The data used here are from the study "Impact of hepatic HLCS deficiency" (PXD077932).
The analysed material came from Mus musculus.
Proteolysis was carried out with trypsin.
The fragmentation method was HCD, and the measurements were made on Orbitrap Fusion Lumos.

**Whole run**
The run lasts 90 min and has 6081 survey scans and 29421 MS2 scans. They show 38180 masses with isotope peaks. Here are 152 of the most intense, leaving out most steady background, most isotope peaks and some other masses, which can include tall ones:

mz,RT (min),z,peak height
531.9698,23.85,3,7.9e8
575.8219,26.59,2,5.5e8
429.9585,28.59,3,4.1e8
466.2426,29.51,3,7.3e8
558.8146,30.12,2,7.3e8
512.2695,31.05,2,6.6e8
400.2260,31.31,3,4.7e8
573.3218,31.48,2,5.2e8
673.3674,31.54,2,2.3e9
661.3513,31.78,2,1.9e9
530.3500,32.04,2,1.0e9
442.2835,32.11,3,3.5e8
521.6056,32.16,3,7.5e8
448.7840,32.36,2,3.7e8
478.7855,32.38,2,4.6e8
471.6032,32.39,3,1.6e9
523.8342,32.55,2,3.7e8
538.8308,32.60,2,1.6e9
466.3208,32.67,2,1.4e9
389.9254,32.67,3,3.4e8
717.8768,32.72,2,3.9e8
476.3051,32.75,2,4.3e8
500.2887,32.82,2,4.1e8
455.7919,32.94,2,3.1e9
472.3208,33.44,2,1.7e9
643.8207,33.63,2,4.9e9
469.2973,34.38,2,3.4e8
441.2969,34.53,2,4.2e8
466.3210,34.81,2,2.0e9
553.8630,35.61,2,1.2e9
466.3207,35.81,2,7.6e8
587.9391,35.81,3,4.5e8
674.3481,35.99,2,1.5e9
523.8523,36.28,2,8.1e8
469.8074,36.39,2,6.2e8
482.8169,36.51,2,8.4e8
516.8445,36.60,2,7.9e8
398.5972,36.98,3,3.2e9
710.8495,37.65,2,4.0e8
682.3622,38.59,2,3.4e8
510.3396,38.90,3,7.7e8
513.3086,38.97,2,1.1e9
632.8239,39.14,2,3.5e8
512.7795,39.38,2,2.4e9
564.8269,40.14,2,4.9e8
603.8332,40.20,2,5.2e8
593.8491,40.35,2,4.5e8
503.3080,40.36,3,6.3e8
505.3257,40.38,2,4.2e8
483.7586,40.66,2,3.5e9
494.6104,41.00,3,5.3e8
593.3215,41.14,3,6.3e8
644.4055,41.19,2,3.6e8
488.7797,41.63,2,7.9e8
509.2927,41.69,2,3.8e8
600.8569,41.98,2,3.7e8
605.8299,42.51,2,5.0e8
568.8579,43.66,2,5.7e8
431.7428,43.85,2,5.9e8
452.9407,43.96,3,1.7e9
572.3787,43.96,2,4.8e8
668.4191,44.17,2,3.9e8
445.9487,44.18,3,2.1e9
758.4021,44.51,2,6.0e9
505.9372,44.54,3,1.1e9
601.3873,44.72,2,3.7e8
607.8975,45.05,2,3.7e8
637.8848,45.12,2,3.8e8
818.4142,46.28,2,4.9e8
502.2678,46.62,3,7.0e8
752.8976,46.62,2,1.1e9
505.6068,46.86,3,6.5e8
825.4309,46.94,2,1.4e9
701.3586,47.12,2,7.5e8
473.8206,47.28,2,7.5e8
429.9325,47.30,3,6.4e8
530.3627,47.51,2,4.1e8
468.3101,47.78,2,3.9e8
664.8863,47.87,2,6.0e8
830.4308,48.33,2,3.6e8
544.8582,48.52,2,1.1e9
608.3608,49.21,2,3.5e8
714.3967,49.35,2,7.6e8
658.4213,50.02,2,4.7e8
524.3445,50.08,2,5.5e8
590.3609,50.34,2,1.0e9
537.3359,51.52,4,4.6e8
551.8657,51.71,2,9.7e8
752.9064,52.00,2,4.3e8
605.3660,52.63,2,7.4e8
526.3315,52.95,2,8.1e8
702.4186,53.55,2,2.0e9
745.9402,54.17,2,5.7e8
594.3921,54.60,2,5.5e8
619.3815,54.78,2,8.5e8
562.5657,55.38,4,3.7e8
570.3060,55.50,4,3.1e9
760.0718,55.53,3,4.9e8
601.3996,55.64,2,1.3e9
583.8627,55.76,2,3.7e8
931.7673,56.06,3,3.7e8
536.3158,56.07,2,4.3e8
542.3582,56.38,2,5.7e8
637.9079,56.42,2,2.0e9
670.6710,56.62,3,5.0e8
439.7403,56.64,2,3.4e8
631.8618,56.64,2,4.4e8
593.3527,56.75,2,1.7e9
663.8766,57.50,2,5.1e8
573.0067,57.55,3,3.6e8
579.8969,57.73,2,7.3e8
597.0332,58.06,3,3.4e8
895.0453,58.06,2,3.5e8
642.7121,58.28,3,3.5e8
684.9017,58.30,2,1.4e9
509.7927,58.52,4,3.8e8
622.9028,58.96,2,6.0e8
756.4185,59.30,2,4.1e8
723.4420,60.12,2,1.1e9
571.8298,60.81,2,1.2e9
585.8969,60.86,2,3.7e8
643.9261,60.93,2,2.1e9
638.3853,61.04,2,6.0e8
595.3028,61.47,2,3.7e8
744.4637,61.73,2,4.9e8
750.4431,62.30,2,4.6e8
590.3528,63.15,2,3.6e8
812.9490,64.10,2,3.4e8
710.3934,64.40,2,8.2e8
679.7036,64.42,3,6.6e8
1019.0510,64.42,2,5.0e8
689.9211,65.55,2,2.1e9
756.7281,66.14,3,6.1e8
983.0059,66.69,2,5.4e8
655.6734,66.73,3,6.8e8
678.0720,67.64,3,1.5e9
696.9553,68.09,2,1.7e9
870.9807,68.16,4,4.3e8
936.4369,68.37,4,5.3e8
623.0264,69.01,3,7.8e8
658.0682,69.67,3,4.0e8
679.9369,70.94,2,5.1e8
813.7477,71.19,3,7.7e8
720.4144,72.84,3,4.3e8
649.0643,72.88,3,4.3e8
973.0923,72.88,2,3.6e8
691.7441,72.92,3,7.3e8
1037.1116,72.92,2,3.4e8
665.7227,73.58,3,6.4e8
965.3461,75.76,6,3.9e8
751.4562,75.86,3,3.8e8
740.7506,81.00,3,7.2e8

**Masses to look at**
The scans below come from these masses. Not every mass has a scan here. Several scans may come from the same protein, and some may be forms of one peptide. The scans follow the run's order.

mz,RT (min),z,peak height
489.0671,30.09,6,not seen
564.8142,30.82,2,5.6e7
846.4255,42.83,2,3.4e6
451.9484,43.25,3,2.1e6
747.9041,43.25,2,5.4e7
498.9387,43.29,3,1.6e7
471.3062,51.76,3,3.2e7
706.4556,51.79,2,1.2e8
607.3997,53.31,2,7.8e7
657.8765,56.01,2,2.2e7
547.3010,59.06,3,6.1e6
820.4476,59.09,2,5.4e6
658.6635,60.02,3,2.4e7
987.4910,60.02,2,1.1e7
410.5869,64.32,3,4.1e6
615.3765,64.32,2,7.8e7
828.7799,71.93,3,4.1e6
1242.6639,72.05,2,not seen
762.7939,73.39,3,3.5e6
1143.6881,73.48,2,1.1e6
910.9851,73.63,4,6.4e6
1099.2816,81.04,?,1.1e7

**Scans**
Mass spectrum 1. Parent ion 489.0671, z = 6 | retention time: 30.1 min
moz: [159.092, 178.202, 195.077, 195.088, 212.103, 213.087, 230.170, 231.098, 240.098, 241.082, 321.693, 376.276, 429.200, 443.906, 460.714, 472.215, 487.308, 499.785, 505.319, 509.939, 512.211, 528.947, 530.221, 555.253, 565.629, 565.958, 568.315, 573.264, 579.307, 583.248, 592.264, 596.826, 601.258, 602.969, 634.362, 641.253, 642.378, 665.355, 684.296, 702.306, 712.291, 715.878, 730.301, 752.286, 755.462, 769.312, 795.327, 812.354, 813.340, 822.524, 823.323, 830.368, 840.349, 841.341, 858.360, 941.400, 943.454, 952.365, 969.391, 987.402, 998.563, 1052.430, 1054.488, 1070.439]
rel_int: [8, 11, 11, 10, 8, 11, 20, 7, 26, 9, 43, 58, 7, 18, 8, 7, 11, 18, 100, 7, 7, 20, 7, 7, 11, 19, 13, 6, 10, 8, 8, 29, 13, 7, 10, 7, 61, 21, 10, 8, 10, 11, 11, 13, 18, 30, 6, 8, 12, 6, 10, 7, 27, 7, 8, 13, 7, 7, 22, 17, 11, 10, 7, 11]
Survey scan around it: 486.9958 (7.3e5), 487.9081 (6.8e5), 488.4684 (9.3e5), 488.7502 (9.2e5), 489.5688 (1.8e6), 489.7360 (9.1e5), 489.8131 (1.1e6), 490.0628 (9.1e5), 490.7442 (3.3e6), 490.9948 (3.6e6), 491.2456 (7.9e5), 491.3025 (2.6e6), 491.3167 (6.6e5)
Candidate peptides:
1) EQEERDAETEQGPTHGHGWLHEK[TMT6plex] - 99%
Interpreted peaks: 376.276 = y1, 505.319 = y2, 642.378 = y3, 321.693 = y3²⁺, 755.462 = y4, 998.563 = y6, 499.785 = y6²⁺, 568.315 = y7²⁺, 596.826 = y8²⁺, 665.355 = y9²⁺, 443.906 = y9³⁺, 715.878 = y10²⁺, 509.939 = y11³⁺, 528.947 = y12³⁺, 858.360 = b7, 987.402 = b8, 487.308 = y2-H2O, 240.098 = b2-H2O, 241.082 = b2-NH3, 769.312 = b6-H2O, 840.349 = b7-H2O, 841.341 = b7-NH3, 969.391 = b8-H2O, 1070.439 = b9-H2O, 830.368 = a7, 195.088 = internal-HG, 213.087 = internal-ET-H2O, 231.098 = internal-ET, 472.215 = internal-ERDA, 530.221 = internal-EERD, 159.092 = W immonium, 230.170 = cleaved tag

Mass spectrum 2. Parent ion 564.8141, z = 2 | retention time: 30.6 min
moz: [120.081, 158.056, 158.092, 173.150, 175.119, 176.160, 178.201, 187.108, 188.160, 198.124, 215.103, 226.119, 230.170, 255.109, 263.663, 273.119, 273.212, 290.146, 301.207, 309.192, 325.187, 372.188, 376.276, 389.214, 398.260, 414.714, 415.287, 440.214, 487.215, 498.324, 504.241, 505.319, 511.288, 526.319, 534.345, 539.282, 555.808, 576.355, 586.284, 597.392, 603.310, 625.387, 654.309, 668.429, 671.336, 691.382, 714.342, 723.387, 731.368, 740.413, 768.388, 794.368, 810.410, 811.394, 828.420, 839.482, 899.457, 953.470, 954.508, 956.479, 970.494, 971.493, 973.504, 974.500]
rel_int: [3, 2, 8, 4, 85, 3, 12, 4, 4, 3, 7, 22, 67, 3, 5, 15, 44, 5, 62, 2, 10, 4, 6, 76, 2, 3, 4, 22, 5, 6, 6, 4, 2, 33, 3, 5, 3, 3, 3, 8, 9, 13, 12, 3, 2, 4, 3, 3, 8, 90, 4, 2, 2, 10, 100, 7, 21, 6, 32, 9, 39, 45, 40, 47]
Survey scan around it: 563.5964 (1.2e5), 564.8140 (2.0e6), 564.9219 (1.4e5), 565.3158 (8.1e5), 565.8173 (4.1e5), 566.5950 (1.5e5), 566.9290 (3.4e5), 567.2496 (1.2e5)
Candidate peptides:
1) [TMT6plex]-APQVDVDR - 99%
Interpreted peaks: 175.119 = y1, 290.146 = y2, 389.214 = y3, 504.241 = y4, 603.310 = y5, 731.368 = y6, 828.420 = y7, 414.714 = y7²⁺, 301.207 = b1, 398.260 = b2, 526.319 = b3, 625.387 = b4, 740.413 = b5, 839.482 = b6, 954.508 = b7, 158.092 = y1-NH3, 273.119 = y2-NH3, 372.188 = y3-NH3, 487.215 = y4-NH3, 586.284 = y5-NH3, 714.342 = y6-NH3, 810.410 = y7-H2O, 811.394 = y7-NH3, 723.387 = b5-NH3, 273.212 = a1, 498.324 = a3, 597.392 = a4, 555.808 = precursor-H2O²⁺, 187.108 = internal-VD-CO, 198.124 = internal-PQ-CO, 215.103 = internal-VD, 226.119 = internal-PQ, 325.187 = internal-PQV, 440.214 = internal-PQVD, 539.282 = internal-PQVDV, 654.309 = internal-PQVDVD, 230.170 = cleaved tag

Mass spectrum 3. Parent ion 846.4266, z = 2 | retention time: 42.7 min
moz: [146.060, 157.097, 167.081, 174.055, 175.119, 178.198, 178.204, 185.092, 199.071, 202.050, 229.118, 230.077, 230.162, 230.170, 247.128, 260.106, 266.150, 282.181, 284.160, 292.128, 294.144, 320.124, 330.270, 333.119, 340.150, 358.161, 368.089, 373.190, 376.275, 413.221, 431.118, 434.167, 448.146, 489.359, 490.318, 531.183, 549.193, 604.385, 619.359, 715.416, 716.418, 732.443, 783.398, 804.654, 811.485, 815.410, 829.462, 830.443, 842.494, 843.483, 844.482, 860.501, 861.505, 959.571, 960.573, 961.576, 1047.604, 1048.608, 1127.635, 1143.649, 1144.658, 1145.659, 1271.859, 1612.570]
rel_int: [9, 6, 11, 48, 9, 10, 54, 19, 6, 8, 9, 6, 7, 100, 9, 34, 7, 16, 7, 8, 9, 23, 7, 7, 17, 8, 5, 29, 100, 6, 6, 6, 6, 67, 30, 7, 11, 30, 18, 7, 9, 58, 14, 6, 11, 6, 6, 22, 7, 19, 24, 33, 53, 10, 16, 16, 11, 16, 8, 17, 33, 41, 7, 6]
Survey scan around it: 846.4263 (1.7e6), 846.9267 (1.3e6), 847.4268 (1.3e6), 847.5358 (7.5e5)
Candidate peptides: no reliable match

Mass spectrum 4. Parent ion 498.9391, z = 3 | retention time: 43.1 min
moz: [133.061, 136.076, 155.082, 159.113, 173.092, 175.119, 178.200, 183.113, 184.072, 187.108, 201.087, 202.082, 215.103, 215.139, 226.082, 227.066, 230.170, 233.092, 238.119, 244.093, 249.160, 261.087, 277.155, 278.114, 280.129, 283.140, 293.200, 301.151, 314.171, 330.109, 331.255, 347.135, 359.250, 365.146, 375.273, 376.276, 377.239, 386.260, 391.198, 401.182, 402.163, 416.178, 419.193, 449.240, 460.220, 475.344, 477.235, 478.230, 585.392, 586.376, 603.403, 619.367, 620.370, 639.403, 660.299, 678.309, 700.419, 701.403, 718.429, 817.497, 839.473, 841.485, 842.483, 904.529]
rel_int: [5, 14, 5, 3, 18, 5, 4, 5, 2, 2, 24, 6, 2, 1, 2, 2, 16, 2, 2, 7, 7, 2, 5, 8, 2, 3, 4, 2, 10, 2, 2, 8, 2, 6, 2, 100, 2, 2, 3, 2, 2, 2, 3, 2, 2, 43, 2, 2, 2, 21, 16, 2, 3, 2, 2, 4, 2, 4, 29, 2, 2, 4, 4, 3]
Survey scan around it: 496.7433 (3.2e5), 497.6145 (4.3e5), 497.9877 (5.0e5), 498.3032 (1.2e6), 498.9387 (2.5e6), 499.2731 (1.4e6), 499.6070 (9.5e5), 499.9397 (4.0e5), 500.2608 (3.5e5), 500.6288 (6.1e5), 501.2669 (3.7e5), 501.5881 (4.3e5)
Candidate peptides:
1) AEIYNSVDQVK[TMT6plex] - 99%
Interpreted peaks: 376.276 = y1, 475.344 = y2, 603.403 = y3, 718.429 = y4, 817.497 = y5, 904.529 = y6, 201.087 = b2, 314.171 = b3, 477.235 = b4, 678.309 = b6, 359.250 = y1-NH3, 585.392 = y3-H2O, 586.376 = y3-NH3, 700.419 = y4-H2O, 701.403 = y4-NH3, 660.299 = b6-H2O, 173.092 = a2, 449.240 = a4, 159.113 = internal-SV-CO, 184.072 = internal-NS-H2O, 187.108 = internal-SV, 202.082 = internal-NS, 215.103 = internal-VD, 244.093 = internal-DQ, 249.160 = internal-IY-CO, 277.155 = internal-IY, 278.114 = internal-YN, 283.140 = internal-NSV-H2O, 301.151 = internal-NSV, 347.135 = internal-YNS-H2O, 365.146 = internal-YNS, 391.198 = internal-IYN, 416.178 = internal-NSVD, 478.230 = internal-IYNS, 136.076 = Y immonium, 230.170 = cleaved tag

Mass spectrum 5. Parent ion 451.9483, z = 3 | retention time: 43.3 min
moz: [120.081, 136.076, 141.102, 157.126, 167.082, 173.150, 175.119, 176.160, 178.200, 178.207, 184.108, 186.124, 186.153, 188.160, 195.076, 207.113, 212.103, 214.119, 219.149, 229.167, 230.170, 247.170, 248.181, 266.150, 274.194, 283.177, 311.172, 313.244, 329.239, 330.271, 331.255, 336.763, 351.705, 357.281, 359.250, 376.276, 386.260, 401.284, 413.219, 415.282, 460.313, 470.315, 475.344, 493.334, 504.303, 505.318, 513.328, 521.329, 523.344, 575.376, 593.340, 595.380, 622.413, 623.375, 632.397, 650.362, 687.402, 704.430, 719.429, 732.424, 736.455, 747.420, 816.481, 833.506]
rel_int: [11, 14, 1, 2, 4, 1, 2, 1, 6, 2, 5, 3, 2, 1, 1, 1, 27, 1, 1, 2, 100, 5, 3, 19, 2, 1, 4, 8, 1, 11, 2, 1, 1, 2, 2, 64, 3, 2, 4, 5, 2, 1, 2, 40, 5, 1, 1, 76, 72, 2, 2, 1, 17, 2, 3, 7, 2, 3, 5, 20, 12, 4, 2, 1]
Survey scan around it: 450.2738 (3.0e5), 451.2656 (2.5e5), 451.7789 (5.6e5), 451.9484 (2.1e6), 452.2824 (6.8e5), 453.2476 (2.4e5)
Candidate peptides:
1) K[TMT6plex]YPNVFK[TMT6plex] - 70%
2) [TMT6plex]-KYPNVFK[TMT6plex] - 15%
3) something else - 15%
The fragments leave the site open.
Interpreted peaks (best match): 376.276 = y1, 523.344 = y2, 622.413 = y3, 736.455 = y4, 833.506 = y5, 521.329 = b2, 732.424 = b4, 359.250 = y1-NH3, 719.429 = y4-NH3, 816.481 = y5-NH3, 504.303 = b2-NH3, 330.271 = a1, 493.334 = a2, 704.430 = a4, 184.108 = internal-PN-CO, 186.124 = internal-NV-CO, 212.103 = internal-PN, 214.119 = internal-NV, 311.172 = internal-PNV, 120.081 = F immonium, 136.076 = Y immonium, 230.170 = cleaved tag

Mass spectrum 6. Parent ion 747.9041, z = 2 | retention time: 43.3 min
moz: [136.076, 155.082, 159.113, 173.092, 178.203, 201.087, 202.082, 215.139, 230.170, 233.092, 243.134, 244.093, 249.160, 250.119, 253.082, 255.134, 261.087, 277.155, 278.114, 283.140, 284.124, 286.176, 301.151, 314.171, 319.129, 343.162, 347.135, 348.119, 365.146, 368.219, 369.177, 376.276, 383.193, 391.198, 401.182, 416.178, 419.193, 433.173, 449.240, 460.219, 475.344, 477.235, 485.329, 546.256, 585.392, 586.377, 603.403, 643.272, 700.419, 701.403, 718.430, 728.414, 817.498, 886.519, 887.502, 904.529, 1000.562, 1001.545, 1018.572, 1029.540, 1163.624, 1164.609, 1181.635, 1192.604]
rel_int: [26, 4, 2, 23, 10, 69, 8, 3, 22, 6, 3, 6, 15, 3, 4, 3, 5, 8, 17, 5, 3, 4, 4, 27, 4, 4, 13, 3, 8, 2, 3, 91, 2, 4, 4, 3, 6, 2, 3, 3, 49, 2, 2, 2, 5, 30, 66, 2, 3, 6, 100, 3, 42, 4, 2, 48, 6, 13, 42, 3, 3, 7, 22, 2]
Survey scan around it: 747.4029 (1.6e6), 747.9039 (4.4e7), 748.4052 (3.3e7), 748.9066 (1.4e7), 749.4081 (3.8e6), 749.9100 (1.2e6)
Same neutral mass as scan 4, in a different charge state and at about the same time. The peaks in common include scan 4's b3, b4, y1, y2, y3, y4, y5 and y6.
Candidate peptides:
1) AEIYNSVDQVK[TMT6plex] - 99%
Interpreted peaks: 376.276 = y1, 475.344 = y2, 603.403 = y3, 718.430 = y4, 817.498 = y5, 904.529 = y6, 1018.572 = y7, 1181.635 = y8, 201.087 = b2, 314.171 = b3, 477.235 = b4, 585.392 = y3-H2O, 586.377 = y3-NH3, 700.419 = y4-H2O, 701.403 = y4-NH3, 886.519 = y6-H2O, 887.502 = y6-NH3, 1000.562 = y7-H2O, 1001.545 = y7-NH3, 1163.624 = y8-H2O, 1164.609 = y8-NH3, 173.092 = a2, 286.176 = a3, 449.240 = a4, 202.082 = internal-NS, 215.139 = internal-EI-CO, 243.134 = internal-EI, 244.093 = internal-DQ, 249.160 = internal-IY-CO, 250.119 = internal-YN-CO, 277.155 = internal-IY, 278.114 = internal-YN, 283.140 = internal-NSV-H2O, 301.151 = internal-NSV, 343.162 = internal-VDQ, 347.135 = internal-YNS-H2O, 365.146 = internal-YNS, 391.198 = internal-IYN, 416.178 = internal-NSVD, 136.076 = Y immonium, 230.170 = cleaved tag

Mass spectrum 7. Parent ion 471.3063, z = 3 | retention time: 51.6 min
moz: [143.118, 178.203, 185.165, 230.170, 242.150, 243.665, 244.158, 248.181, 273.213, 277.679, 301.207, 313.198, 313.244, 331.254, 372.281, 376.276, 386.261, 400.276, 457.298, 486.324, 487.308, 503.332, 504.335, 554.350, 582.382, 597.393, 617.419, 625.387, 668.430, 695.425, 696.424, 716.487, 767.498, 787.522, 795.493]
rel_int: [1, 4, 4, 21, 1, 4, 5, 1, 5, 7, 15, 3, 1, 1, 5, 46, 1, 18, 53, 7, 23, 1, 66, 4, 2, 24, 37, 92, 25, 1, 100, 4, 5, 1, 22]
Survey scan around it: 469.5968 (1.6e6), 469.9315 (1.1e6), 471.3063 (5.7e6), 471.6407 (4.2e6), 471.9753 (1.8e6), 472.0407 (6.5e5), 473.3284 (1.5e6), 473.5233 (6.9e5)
Candidate peptides:
1) [TMT6plex]-AVGPAAVIQK[TMT6plex] - 99%
Interpreted peaks: 376.276 = y1, 504.335 = y2, 617.419 = y3, 716.487 = y4, 787.522 = y5, 301.207 = b1, 400.276 = b2, 457.298 = b3, 554.350 = b4, 625.387 = b5, 696.424 = b6, 795.493 = b7, 486.324 = y2-H2O, 487.308 = y2-NH3, 244.158 = y2-NH3²⁺, 273.213 = a1, 372.281 = a2, 597.393 = a5, 668.430 = a6, 767.498 = a7, 242.150 = internal-IQ, 230.170 = cleaved tag

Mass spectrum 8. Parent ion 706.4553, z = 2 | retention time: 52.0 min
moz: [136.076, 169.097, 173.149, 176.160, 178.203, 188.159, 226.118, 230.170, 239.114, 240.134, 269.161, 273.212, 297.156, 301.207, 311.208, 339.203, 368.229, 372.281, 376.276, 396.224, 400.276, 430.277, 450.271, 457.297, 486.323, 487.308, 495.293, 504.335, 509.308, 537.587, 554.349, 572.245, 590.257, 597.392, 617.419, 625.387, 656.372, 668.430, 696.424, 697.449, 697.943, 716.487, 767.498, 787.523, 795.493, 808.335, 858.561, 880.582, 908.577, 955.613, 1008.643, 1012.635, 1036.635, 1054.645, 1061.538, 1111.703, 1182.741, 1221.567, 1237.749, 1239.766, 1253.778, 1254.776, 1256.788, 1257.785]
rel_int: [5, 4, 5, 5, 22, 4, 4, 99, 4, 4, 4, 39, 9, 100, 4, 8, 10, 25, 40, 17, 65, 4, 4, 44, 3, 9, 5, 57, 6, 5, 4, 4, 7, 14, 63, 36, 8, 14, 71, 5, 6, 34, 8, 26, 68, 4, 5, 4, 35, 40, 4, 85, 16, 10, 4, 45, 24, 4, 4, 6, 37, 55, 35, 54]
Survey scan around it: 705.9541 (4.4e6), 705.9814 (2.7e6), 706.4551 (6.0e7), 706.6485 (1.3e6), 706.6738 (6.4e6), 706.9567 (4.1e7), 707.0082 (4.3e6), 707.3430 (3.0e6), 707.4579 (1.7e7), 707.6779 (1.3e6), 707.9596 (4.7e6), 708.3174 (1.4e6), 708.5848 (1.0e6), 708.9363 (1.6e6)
The same neutral mass as scan 7, at another charge and at about the same time. Shared peaks include that scan's b5, b6, b7, y1, y2, y3, y4 and y5.
Candidate peptides:
1) [TMT6plex]-AVGPAAVIQK[TMT6plex] - 99%
Interpreted peaks: 376.276 = y1, 504.335 = y2, 617.419 = y3, 716.487 = y4, 787.523 = y5, 858.561 = y6, 955.613 = y7, 1012.635 = y8, 1111.703 = y9, 301.207 = b1, 400.276 = b2, 457.297 = b3, 554.349 = b4, 625.387 = b5, 696.424 = b6, 795.493 = b7, 908.577 = b8, 1036.635 = b9, 486.323 = y2-H2O, 487.308 = y2-NH3, 273.212 = a1, 372.281 = a2, 597.392 = a5, 668.430 = a6, 767.498 = a7, 880.582 = a8, 1008.643 = a9, 697.449 = precursor-H2O²⁺, 697.943 = precursor-NH3²⁺, 169.097 = internal-PA, 226.118 = internal-GPA, 240.134 = internal-PAA, 297.156 = internal-GPAA, 339.203 = internal-PAAV, 230.170 = cleaved tag

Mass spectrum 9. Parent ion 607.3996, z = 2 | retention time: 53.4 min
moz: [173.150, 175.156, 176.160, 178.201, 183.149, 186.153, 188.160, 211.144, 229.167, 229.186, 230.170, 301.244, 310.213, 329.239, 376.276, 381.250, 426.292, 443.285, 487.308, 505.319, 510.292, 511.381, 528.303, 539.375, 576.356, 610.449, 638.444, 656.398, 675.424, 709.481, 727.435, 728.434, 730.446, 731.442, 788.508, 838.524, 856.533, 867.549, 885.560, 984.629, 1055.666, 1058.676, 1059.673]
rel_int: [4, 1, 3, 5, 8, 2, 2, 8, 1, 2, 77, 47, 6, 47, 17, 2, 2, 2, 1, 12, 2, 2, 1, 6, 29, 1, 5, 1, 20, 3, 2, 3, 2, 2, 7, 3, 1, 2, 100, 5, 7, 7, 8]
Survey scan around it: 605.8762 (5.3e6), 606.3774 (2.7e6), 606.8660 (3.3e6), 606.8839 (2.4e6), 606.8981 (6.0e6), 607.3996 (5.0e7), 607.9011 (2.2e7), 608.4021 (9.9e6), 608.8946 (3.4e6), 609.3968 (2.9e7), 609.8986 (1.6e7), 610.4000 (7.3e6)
Candidate peptides:
1) [TMT6plex]-VPLVAEK[TMT6plex] - 99%
Interpreted peaks: 376.276 = y1, 505.319 = y2, 576.356 = y3, 675.424 = y4, 788.508 = y5, 885.560 = y6, 443.285 = y6²⁺, 329.239 = b1, 426.292 = b2, 539.375 = b3, 638.444 = b4, 709.481 = b5, 838.524 = b6, 487.308 = y2-H2O, 867.549 = y6-H2O, 301.244 = a1, 511.381 = a3, 610.449 = a4, 183.149 = internal-PL-CO, 211.144 = internal-PL, 310.213 = internal-PLV, 381.250 = internal-PLVA, 510.292 = internal-PLVAE, 230.170 = cleaved tag

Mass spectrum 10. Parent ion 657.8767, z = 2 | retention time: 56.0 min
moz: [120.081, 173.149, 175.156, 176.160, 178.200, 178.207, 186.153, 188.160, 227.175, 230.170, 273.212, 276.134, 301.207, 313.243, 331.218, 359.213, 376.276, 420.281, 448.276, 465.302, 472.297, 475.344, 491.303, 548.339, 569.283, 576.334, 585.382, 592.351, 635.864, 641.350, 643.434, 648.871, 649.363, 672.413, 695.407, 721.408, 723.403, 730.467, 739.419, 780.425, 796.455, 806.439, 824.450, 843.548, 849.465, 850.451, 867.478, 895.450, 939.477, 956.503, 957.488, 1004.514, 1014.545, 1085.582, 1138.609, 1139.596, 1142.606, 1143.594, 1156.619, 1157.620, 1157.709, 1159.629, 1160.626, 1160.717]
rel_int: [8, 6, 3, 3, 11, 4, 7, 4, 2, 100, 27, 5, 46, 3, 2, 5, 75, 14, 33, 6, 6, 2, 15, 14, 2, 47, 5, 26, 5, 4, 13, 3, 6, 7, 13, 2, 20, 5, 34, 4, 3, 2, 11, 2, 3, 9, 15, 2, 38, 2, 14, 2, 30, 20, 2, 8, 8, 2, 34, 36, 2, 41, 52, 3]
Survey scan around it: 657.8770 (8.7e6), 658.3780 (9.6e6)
Candidate peptides:
1) [TMT6plex]-AFQFTDK[TMT6plex] - 99%
Interpreted peaks: 376.276 = y1, 491.303 = y2, 592.351 = y3, 739.419 = y4, 867.478 = y5, 1014.545 = y6, 301.207 = b1, 448.276 = b2, 576.334 = b3, 723.403 = b4, 824.450 = b5, 939.477 = b6, 721.408 = y4-H2O, 849.465 = y5-H2O, 850.451 = y5-NH3, 806.439 = b5-H2O, 273.212 = a1, 420.281 = a2, 548.339 = a3, 695.407 = a4, 796.455 = a5, 648.871 = precursor-H2O²⁺, 649.363 = precursor-NH3²⁺, 276.134 = internal-FQ, 120.081 = F immonium, 230.170 = cleaved tag

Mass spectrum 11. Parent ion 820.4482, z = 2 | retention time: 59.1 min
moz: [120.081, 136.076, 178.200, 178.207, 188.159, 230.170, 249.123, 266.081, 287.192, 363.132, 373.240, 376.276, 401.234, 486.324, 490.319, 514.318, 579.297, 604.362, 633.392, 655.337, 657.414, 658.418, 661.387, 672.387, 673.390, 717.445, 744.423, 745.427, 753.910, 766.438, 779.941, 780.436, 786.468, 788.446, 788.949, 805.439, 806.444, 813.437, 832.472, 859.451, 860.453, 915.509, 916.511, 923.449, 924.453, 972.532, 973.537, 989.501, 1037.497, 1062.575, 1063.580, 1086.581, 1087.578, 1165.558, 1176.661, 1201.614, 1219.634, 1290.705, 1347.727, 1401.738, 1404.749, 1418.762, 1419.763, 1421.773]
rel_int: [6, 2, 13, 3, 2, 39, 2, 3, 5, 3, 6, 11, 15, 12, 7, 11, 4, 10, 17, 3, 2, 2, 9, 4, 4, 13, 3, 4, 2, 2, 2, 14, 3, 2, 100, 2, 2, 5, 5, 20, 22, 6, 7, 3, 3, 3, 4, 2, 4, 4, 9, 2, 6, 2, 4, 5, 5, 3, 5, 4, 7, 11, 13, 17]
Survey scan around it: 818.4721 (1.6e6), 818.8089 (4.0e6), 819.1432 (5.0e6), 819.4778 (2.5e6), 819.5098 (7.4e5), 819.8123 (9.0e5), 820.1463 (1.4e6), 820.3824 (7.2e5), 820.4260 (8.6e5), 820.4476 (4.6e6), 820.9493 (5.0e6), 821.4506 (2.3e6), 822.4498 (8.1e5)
Candidate peptides:
1) [TMT6plex]-GNLFM[Oxidation]DINNK[TMT6plex] - 99%
Interpreted peaks: 376.276 = y1, 490.319 = y2, 604.362 = y3, 717.445 = y4, 832.472 = y5, 287.192 = b1, 401.234 = b2, 514.318 = b3, 661.387 = b4, 923.449 = b6, 915.509 = y6-CH4SO, 1062.575 = y7-CH4SO, 744.423 = b5-CH4SO, 859.451 = b6-CH4SO, 972.532 = b7-CH4SO, 1086.581 = b8-CH4SO, 373.240 = a2, 486.324 = a3, 633.392 = a4, 788.446 = precursor-CH4SO²⁺, 120.081 = F immonium, 230.170 = cleaved tag

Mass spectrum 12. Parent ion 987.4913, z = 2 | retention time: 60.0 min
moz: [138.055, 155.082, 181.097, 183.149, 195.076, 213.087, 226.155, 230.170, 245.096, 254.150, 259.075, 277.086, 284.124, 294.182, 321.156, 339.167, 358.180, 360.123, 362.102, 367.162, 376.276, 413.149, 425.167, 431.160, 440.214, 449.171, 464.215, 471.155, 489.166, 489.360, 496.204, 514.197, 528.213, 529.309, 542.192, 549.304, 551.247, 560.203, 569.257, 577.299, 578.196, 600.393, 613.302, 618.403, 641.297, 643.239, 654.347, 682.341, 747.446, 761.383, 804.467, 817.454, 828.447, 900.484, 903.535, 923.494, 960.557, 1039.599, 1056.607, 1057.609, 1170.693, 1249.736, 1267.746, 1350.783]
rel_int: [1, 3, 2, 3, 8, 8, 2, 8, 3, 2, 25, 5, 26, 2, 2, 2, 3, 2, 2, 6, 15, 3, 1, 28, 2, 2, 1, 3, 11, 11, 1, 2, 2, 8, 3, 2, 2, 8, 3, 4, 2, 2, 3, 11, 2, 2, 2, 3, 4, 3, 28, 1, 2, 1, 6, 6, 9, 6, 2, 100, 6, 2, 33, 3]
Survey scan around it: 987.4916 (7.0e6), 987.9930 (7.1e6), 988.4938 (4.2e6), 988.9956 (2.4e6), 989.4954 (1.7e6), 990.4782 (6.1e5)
Candidate peptides:
1) [Acetyl]-SM[Oxidation]PDAM[Oxidation]PLPGVGEELK[TMT6plex] - 99%
Interpreted peaks: 376.276 = y1, 489.360 = y2, 618.403 = y3, 747.446 = y4, 804.467 = y5, 903.535 = y6, 960.557 = y7, 1057.609 = y8, 529.309 = y8²⁺, 1170.693 = y9, 1267.746 = y10, 277.086 = b2, 489.166 = b4, 560.203 = b5, 600.393 = y3-H2O, 1039.599 = y8-H2O, 1249.736 = y10-H2O, 1350.783 = y11-CH4SO, 213.087 = b2-CH4SO, 259.075 = b2-H2O, 425.167 = b4-CH4SO, 471.155 = b4-H2O, 496.204 = b5-CH4SO, 542.192 = b5-H2O, 643.239 = b6-CH4SO, 155.082 = internal-PG, 245.096 = internal-M[Oxidation]P, 254.150 = internal-PGV, 284.124 = internal-PDA, 358.180 = internal-M[Oxidation]PL, 360.123 = internal-M[Oxidation]PD, 431.160 = internal-M[Oxidation]PDA, 440.214 = internal-PGVGE, 528.213 = internal-PDAM[Oxidation]P, 569.257 = internal-PGVGEE, 641.297 = internal-PDAM[Oxidation]PL, 230.170 = cleaved tag

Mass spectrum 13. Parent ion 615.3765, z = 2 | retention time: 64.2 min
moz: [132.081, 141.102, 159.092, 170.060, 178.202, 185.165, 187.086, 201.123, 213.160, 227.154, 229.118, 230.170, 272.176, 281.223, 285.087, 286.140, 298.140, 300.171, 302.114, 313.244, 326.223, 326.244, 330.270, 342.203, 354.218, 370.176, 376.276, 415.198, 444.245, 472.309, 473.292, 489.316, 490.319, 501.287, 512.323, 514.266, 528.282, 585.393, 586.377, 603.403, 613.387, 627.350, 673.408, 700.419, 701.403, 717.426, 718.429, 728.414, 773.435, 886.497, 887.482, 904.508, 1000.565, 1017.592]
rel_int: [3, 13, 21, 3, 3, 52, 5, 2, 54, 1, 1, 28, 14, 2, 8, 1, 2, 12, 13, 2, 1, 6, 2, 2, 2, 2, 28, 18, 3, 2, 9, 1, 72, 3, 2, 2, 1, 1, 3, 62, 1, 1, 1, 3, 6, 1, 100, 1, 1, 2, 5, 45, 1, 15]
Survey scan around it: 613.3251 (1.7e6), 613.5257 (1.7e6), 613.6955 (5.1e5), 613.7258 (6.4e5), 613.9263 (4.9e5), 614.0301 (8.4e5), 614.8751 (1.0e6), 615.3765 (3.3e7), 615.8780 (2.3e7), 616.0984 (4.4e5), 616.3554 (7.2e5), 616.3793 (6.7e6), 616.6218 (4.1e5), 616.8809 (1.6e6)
Candidate peptides:
1) LVLWDINK[TMT6plex] - 99%
Interpreted peaks: 376.276 = y1, 490.319 = y2, 603.403 = y3, 718.429 = y4, 904.508 = y5, 1017.592 = y6, 213.160 = b2, 326.244 = b3, 512.323 = b4, 627.350 = b5, 472.309 = y2-H2O, 473.292 = y2-NH3, 585.393 = y3-H2O, 586.377 = y3-NH3, 700.419 = y4-H2O, 701.403 = y4-NH3, 886.497 = y5-H2O, 887.482 = y5-NH3, 444.245 = y5-NH3²⁺, 1000.565 = y6-NH3, 185.165 = a2, 201.123 = internal-DI-CO, 229.118 = internal-DI, 272.176 = internal-LW-CO, 300.171 = internal-LW, 302.114 = internal-WD, 415.198 = internal-LWD, 514.266 = internal-VLWD, 528.282 = internal-LWDI, 159.092 = W immonium, 230.170 = cleaved tag

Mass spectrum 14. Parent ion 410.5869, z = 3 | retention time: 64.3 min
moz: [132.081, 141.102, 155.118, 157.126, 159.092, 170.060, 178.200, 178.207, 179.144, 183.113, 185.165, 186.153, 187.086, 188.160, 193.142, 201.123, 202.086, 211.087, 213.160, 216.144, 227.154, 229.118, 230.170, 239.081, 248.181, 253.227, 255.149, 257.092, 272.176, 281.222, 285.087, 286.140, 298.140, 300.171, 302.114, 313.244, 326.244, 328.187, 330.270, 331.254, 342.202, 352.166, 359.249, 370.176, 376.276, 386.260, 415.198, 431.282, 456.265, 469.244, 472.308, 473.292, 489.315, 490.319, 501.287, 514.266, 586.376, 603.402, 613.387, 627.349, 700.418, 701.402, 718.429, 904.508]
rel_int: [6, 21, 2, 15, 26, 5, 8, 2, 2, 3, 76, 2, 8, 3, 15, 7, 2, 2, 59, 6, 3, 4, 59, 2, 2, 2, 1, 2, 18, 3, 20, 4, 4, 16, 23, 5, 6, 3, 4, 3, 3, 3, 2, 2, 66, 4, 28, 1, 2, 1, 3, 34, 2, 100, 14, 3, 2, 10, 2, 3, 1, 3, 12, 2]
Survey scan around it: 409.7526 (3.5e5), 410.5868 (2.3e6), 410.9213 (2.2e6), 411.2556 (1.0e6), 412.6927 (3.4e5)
The same neutral mass as scan 13, in a different charge state and at about the same time. Shared peaks include scan 13's b2, b3, b5, y1, y2, y3, y4 and y5.
Candidate peptides:
1) LVLWDINK[TMT6plex] - 99%
Interpreted peaks: 376.276 = y1, 490.319 = y2, 603.402 = y3, 718.429 = y4, 904.508 = y5, 213.160 = b2, 326.244 = b3, 627.349 = b5, 359.249 = y1-NH3, 472.308 = y2-H2O, 473.292 = y2-NH3, 586.376 = y3-NH3, 700.418 = y4-H2O, 701.402 = y4-NH3, 185.165 = a2, 201.123 = internal-DI-CO, 229.118 = internal-DI, 272.176 = internal-LW-CO, 300.171 = internal-LW, 302.114 = internal-WD, 415.198 = internal-LWD, 514.266 = internal-VLWD, 159.092 = W immonium, 230.170 = cleaved tag

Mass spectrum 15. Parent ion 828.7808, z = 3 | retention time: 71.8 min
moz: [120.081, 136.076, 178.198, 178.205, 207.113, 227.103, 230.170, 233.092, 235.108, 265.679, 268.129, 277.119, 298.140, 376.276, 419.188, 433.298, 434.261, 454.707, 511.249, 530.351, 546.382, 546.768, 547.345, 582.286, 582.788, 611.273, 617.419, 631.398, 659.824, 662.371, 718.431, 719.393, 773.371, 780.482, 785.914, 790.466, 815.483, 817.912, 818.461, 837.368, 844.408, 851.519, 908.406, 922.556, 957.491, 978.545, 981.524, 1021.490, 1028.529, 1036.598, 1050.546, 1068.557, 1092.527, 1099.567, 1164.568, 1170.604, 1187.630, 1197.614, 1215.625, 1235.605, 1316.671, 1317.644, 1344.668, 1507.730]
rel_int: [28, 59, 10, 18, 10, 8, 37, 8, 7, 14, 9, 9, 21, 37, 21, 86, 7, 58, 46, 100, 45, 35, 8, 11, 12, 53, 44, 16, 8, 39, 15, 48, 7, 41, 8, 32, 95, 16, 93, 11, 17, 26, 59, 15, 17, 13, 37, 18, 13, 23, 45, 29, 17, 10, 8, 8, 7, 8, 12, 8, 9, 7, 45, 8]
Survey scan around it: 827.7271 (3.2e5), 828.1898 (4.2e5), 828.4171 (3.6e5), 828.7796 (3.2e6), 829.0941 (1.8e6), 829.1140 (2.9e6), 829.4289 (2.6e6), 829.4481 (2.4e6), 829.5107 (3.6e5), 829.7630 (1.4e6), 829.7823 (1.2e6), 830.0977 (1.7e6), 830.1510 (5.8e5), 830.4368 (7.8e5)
Candidate peptides:
1) [TMT6plex]-M[Oxidation]SM[Oxidation]PEALAAATINAAYALGK[TMT6plex] - 99%
Interpreted peaks: 376.276 = y1, 433.298 = y2, 546.382 = y3, 617.419 = y4, 780.482 = y5, 851.519 = y6, 922.556 = y7, 1036.598 = y8, 611.273 = b3, 837.368 = b5, 908.406 = b6, 1021.490 = b7, 1092.527 = b8, 815.483 = y15-H2O²⁺, 773.371 = b5-CH4SO, 844.408 = b6-CH4SO, 957.491 = b7-CH4SO, 1028.529 = b8-CH4SO, 1099.567 = b9-CH4SO, 1170.604 = b10-CH4SO, 1317.644 = b11-H2O, 298.140 = internal-PEA, 136.076 = Y immonium, 230.170 = cleaved tag

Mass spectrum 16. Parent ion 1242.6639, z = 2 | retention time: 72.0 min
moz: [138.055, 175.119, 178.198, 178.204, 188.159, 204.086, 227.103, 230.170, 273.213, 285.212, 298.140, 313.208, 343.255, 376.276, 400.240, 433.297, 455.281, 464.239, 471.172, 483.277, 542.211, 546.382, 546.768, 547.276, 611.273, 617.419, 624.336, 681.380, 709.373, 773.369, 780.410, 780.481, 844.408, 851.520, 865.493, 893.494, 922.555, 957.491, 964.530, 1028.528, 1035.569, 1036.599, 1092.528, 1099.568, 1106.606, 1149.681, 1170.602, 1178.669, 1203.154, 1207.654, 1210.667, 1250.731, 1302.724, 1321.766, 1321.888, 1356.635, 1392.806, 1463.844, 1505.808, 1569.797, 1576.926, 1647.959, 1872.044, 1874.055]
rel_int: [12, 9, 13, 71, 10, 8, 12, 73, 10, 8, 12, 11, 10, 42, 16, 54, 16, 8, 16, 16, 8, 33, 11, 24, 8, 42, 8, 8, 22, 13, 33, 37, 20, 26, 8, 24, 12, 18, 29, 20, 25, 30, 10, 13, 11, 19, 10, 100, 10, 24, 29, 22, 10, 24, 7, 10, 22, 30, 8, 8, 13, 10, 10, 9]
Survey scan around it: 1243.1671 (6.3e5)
Same neutral mass as scan 15, in a different charge state and at about the same time. Recurring here: that scan's y1, y2, y3, y4, y5, y6, y7 and y8.
Candidate peptides:
1) [TMT6plex]-M[Oxidation]SM[Oxidation]PEALAAATINAAYALGK[TMT6plex] - 99%
Interpreted peaks: 376.276 = y1, 433.297 = y2, 546.382 = y3, 617.419 = y4, 780.481 = y5, 851.520 = y6, 922.555 = y7, 1036.599 = y8, 1149.681 = y9, 1250.731 = y10, 1321.766 = y11, 1392.806 = y12, 1463.844 = y13, 1576.926 = y14, 1647.959 = y15, 1874.055 = y17, 464.239 = b2, 611.273 = b3, 1092.528 = b8, 400.240 = b2-CH4SO, 547.276 = b3-CH4SO, 773.369 = b5-CH4SO, 844.408 = b6-CH4SO, 957.491 = b7-CH4SO, 1028.528 = b8-CH4SO, 1099.568 = b9-CH4SO, 1170.602 = b10-CH4SO, 1210.667 = precursor-CH4SO²⁺, 298.140 = internal-PEA, 230.170 = cleaved tag

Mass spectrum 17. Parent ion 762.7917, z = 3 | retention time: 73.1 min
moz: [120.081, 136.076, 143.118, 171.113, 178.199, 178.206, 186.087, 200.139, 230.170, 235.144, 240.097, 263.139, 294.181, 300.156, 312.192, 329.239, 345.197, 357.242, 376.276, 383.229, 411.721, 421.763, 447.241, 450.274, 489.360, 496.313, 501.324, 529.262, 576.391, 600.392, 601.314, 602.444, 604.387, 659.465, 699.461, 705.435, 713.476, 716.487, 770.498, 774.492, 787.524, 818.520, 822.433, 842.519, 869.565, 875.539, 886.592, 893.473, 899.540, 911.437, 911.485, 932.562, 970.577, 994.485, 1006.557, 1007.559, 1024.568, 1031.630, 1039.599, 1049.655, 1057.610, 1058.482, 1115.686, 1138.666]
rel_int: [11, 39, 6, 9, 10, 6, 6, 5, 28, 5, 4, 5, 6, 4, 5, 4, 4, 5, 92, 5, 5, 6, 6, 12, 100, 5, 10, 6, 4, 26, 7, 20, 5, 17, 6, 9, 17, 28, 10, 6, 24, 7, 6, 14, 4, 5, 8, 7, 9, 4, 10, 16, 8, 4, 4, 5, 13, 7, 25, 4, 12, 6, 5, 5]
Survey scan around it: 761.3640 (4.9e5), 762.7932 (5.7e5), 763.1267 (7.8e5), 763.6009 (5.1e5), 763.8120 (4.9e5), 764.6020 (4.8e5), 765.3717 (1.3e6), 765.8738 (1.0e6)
Candidate peptides:
1) [TMT6plex]-SLAVLEGASVVVGTDGLIK[TMT6plex] - 99%
Interpreted peaks: 376.276 = y1, 489.360 = y2, 602.444 = y3, 659.465 = y4, 774.492 = y5, 875.539 = y6, 932.562 = y7, 1031.630 = y8, 501.324 = b3, 600.392 = b4, 713.476 = b5, 842.519 = b6, 899.540 = b7, 970.577 = b8, 1057.610 = b9, 1039.599 = b9-H2O, 1138.666 = b10-H2O, 143.118 = internal-AV-CO, 171.113 = internal-AV, 300.156 = internal-LEG, 230.170 = cleaved tag

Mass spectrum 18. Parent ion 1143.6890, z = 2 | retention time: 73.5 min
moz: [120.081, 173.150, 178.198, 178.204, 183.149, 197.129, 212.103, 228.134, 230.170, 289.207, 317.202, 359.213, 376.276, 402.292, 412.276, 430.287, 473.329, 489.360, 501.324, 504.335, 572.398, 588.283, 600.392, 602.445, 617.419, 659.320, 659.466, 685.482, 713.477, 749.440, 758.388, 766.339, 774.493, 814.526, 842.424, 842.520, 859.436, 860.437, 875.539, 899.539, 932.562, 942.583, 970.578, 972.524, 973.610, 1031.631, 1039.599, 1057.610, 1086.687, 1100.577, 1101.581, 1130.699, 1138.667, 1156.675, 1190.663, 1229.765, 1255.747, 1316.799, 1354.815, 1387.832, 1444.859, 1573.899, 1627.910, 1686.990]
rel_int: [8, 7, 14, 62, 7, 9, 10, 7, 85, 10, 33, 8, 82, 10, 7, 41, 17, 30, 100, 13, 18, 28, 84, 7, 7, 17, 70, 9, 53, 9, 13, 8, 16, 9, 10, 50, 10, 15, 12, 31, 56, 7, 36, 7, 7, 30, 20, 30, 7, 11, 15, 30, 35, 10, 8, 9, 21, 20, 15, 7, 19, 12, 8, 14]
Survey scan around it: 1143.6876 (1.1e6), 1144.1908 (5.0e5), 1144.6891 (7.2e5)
The same neutral mass as scan 17, in a different charge state and at about the same time. Recurring here: that scan's y1, y2, y3, y4, y5, y6, y7 and y8.
Candidate peptides:
1) [TMT6plex]-SLAVLEGASVVVGTDGLIK[TMT6plex] - 99%
Interpreted peaks: 376.276 = y1, 489.360 = y2, 602.445 = y3, 659.466 = y4, 774.493 = y5, 875.539 = y6, 932.562 = y7, 1031.631 = y8, 1130.699 = y9, 1229.765 = y10, 1316.799 = y11, 1387.832 = y12, 1444.859 = y13, 1573.899 = y14, 1686.990 = y15, 317.202 = b1, 430.287 = b2, 501.324 = b3, 600.392 = b4, 713.477 = b5, 842.520 = b6, 899.539 = b7, 970.578 = b8, 1057.610 = b9, 1156.675 = b10, 1255.747 = b11, 1354.815 = b12, 1627.910 = b15, 412.276 = b2-H2O, 1039.599 = b9-H2O, 1138.667 = b10-H2O, 289.207 = a1, 402.292 = a2, 473.329 = a3, 572.398 = a4, 685.482 = a5, 814.526 = a6, 942.583 = a8, 230.170 = cleaved tag
Further peaks fit a co-eluting peptide: [TMT6plex]-ENDAVTIQVLNQLIQK[TMT6plex] (2+, m/z 1142.67): 504.335 = y2, 588.283 = b3, 617.419 = y3, 659.320 = b4, 758.388 = b5, 859.436 = b6, 972.524 = b7, 1100.577 = b8

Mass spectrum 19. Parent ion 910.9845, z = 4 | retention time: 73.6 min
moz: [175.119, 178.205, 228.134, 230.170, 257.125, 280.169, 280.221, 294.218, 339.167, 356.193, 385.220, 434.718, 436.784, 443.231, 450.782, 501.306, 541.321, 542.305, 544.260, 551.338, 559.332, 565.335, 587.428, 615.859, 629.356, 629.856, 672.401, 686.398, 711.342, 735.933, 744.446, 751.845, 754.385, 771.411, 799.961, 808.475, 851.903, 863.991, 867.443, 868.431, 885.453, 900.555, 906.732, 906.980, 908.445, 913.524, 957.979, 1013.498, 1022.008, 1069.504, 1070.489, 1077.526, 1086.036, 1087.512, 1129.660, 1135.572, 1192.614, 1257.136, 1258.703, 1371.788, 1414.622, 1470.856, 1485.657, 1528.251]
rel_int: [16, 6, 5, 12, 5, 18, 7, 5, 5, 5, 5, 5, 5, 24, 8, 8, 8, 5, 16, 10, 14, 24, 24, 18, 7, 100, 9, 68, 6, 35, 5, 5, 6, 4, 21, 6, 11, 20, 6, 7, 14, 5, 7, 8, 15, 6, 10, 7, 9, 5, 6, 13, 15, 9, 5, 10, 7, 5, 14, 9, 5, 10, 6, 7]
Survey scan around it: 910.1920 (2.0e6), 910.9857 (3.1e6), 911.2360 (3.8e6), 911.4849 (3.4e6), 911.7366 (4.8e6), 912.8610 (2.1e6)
Candidate peptides:
1) [TMT6plex]-K[TMT6plex]PSETQELVQQVLSLATQDSDNPDLRDR - 99%
Interpreted peaks: 175.119 = y1, 559.332 = y4, 280.169 = y4²⁺, 771.411 = y6, 885.453 = y7, 443.231 = y7²⁺, 1087.512 = y9, 544.260 = y9²⁺, 751.845 = y13²⁺, 851.903 = y15²⁺, 908.445 = y16²⁺, 957.979 = y17²⁺, 1022.008 = y18²⁺, 1086.036 = y19²⁺, 1135.572 = y20²⁺, 587.428 = b1, 294.218 = b1²⁺, 900.555 = b4, 450.782 = b4²⁺, 501.306 = b5²⁺, 1129.660 = b6, 565.335 = b6²⁺, 1258.703 = b7, 629.856 = b7²⁺, 1371.788 = b8, 686.398 = b8²⁺, 1470.856 = b9, 735.933 = b9²⁺, 799.961 = b10²⁺, 863.991 = b11²⁺, 913.524 = b12²⁺, 541.321 = y4-H2O, 542.305 = y4-NH3, 754.385 = y6-NH3, 867.443 = y7-H2O, 868.431 = y7-NH3, 434.718 = y7-NH3²⁺, 1069.504 = y9-H2O, 1070.489 = y9-NH3, 1414.622 = y12-NH3, 1485.657 = y13-NH3, 1013.498 = y18-NH3²⁺, 1077.526 = y19-NH3²⁺, 906.732 = precursor-NH3⁴⁺, 228.134 = internal-VQ, 257.125 = internal-QQ, 356.193 = internal-VQQ, 385.220 = internal-DLR, 230.170 = cleaved tag, 906.980 = precursor-NH3⁴⁺ 13C

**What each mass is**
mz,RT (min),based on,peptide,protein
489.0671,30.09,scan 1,EQEERDAETEQGPTHGHGWLHEK[TMT6plex],Kng1
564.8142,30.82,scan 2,[TMT6plex]-APQVDVDR,Gars1
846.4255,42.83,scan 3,not assigned,-
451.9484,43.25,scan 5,K[TMT6plex]YPNVFK[TMT6plex] (site uncertain),Ahcyl1
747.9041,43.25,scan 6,AEIYNSVDQVK[TMT6plex],Hsd17b13
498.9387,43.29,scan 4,AEIYNSVDQVK[TMT6plex],Hsd17b13
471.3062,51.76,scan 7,[TMT6plex]-AVGPAAVIQK[TMT6plex],Amdhd1
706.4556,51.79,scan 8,[TMT6plex]-AVGPAAVIQK[TMT6plex],Amdhd1
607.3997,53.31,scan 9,[TMT6plex]-VPLVAEK[TMT6plex],Gars1
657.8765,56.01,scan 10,[TMT6plex]-AFQFTDK[TMT6plex],Prdx1
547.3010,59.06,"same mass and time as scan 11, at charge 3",[TMT6plex]-GNLFM[Oxidation]DINNK[TMT6plex],Kng1
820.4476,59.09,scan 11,[TMT6plex]-GNLFM[Oxidation]DINNK[TMT6plex],Kng1
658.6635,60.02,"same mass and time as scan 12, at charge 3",[Acetyl]-SM[Oxidation]PDAM[Oxidation]PLPGVGEELK[TMT6plex],Ahcyl1
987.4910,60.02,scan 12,[Acetyl]-SM[Oxidation]PDAM[Oxidation]PLPGVGEELK[TMT6plex],Ahcyl1
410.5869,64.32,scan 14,LVLWDINK[TMT6plex],Hsd17b13 (or a close relative)
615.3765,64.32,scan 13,LVLWDINK[TMT6plex],Hsd17b13 (or a close relative)
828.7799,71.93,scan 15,[TMT6plex]-M[Oxidation]SM[Oxidation]PEALAAATINAAYALGK[TMT6plex],Amdhd1
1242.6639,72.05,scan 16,[TMT6plex]-M[Oxidation]SM[Oxidation]PEALAAATINAAYALGK[TMT6plex],Amdhd1
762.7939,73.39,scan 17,[TMT6plex]-SLAVLEGASVVVGTDGLIK[TMT6plex],Amdhd1
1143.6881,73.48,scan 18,[TMT6plex]-SLAVLEGASVVVGTDGLIK[TMT6plex],Amdhd1
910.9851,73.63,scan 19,[TMT6plex]-K[TMT6plex]PSETQELVQQVLSLATQDSDNPDLRDR,Ap2b1
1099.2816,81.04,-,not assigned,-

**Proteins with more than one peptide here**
- Scans 1 and 11: 2 peptides of Kininogen-1 (Kng1, O08677). These scans cover residues 230-239 and 409-431 of its 661 residues.
- Scans 2 and 9: 2 peptides of Glycine--tRNA ligase (Gars1, Q9CZD3). These scans cover residues 76-83 and 468-474 of its 729 residues.
- Scans 4, 6, 13 and 14: 2 peptides of 17-beta-hydroxysteroid dehydrogenase 13 (Hsd17b13, Q8VCR2). These scans cover residues 63-70 and 98-108 of its 304 residues. 1 of the peptides could also come from a close relative.
- Scans 5 and 12: 2 peptides of S-adenosylhomocysteine hydrolase-like protein 1 (Ahcyl1, Q80SW1). These scans cover residues 2-17 and 240-246 of its 530 residues.
- Scans 7, 8, 15, 16, 17 and 18: 3 peptides of Probable imidazolonepropionase (Amdhd1, Q9DBA8). These scans cover residues 33-61 and 357-376 of its 426 residues.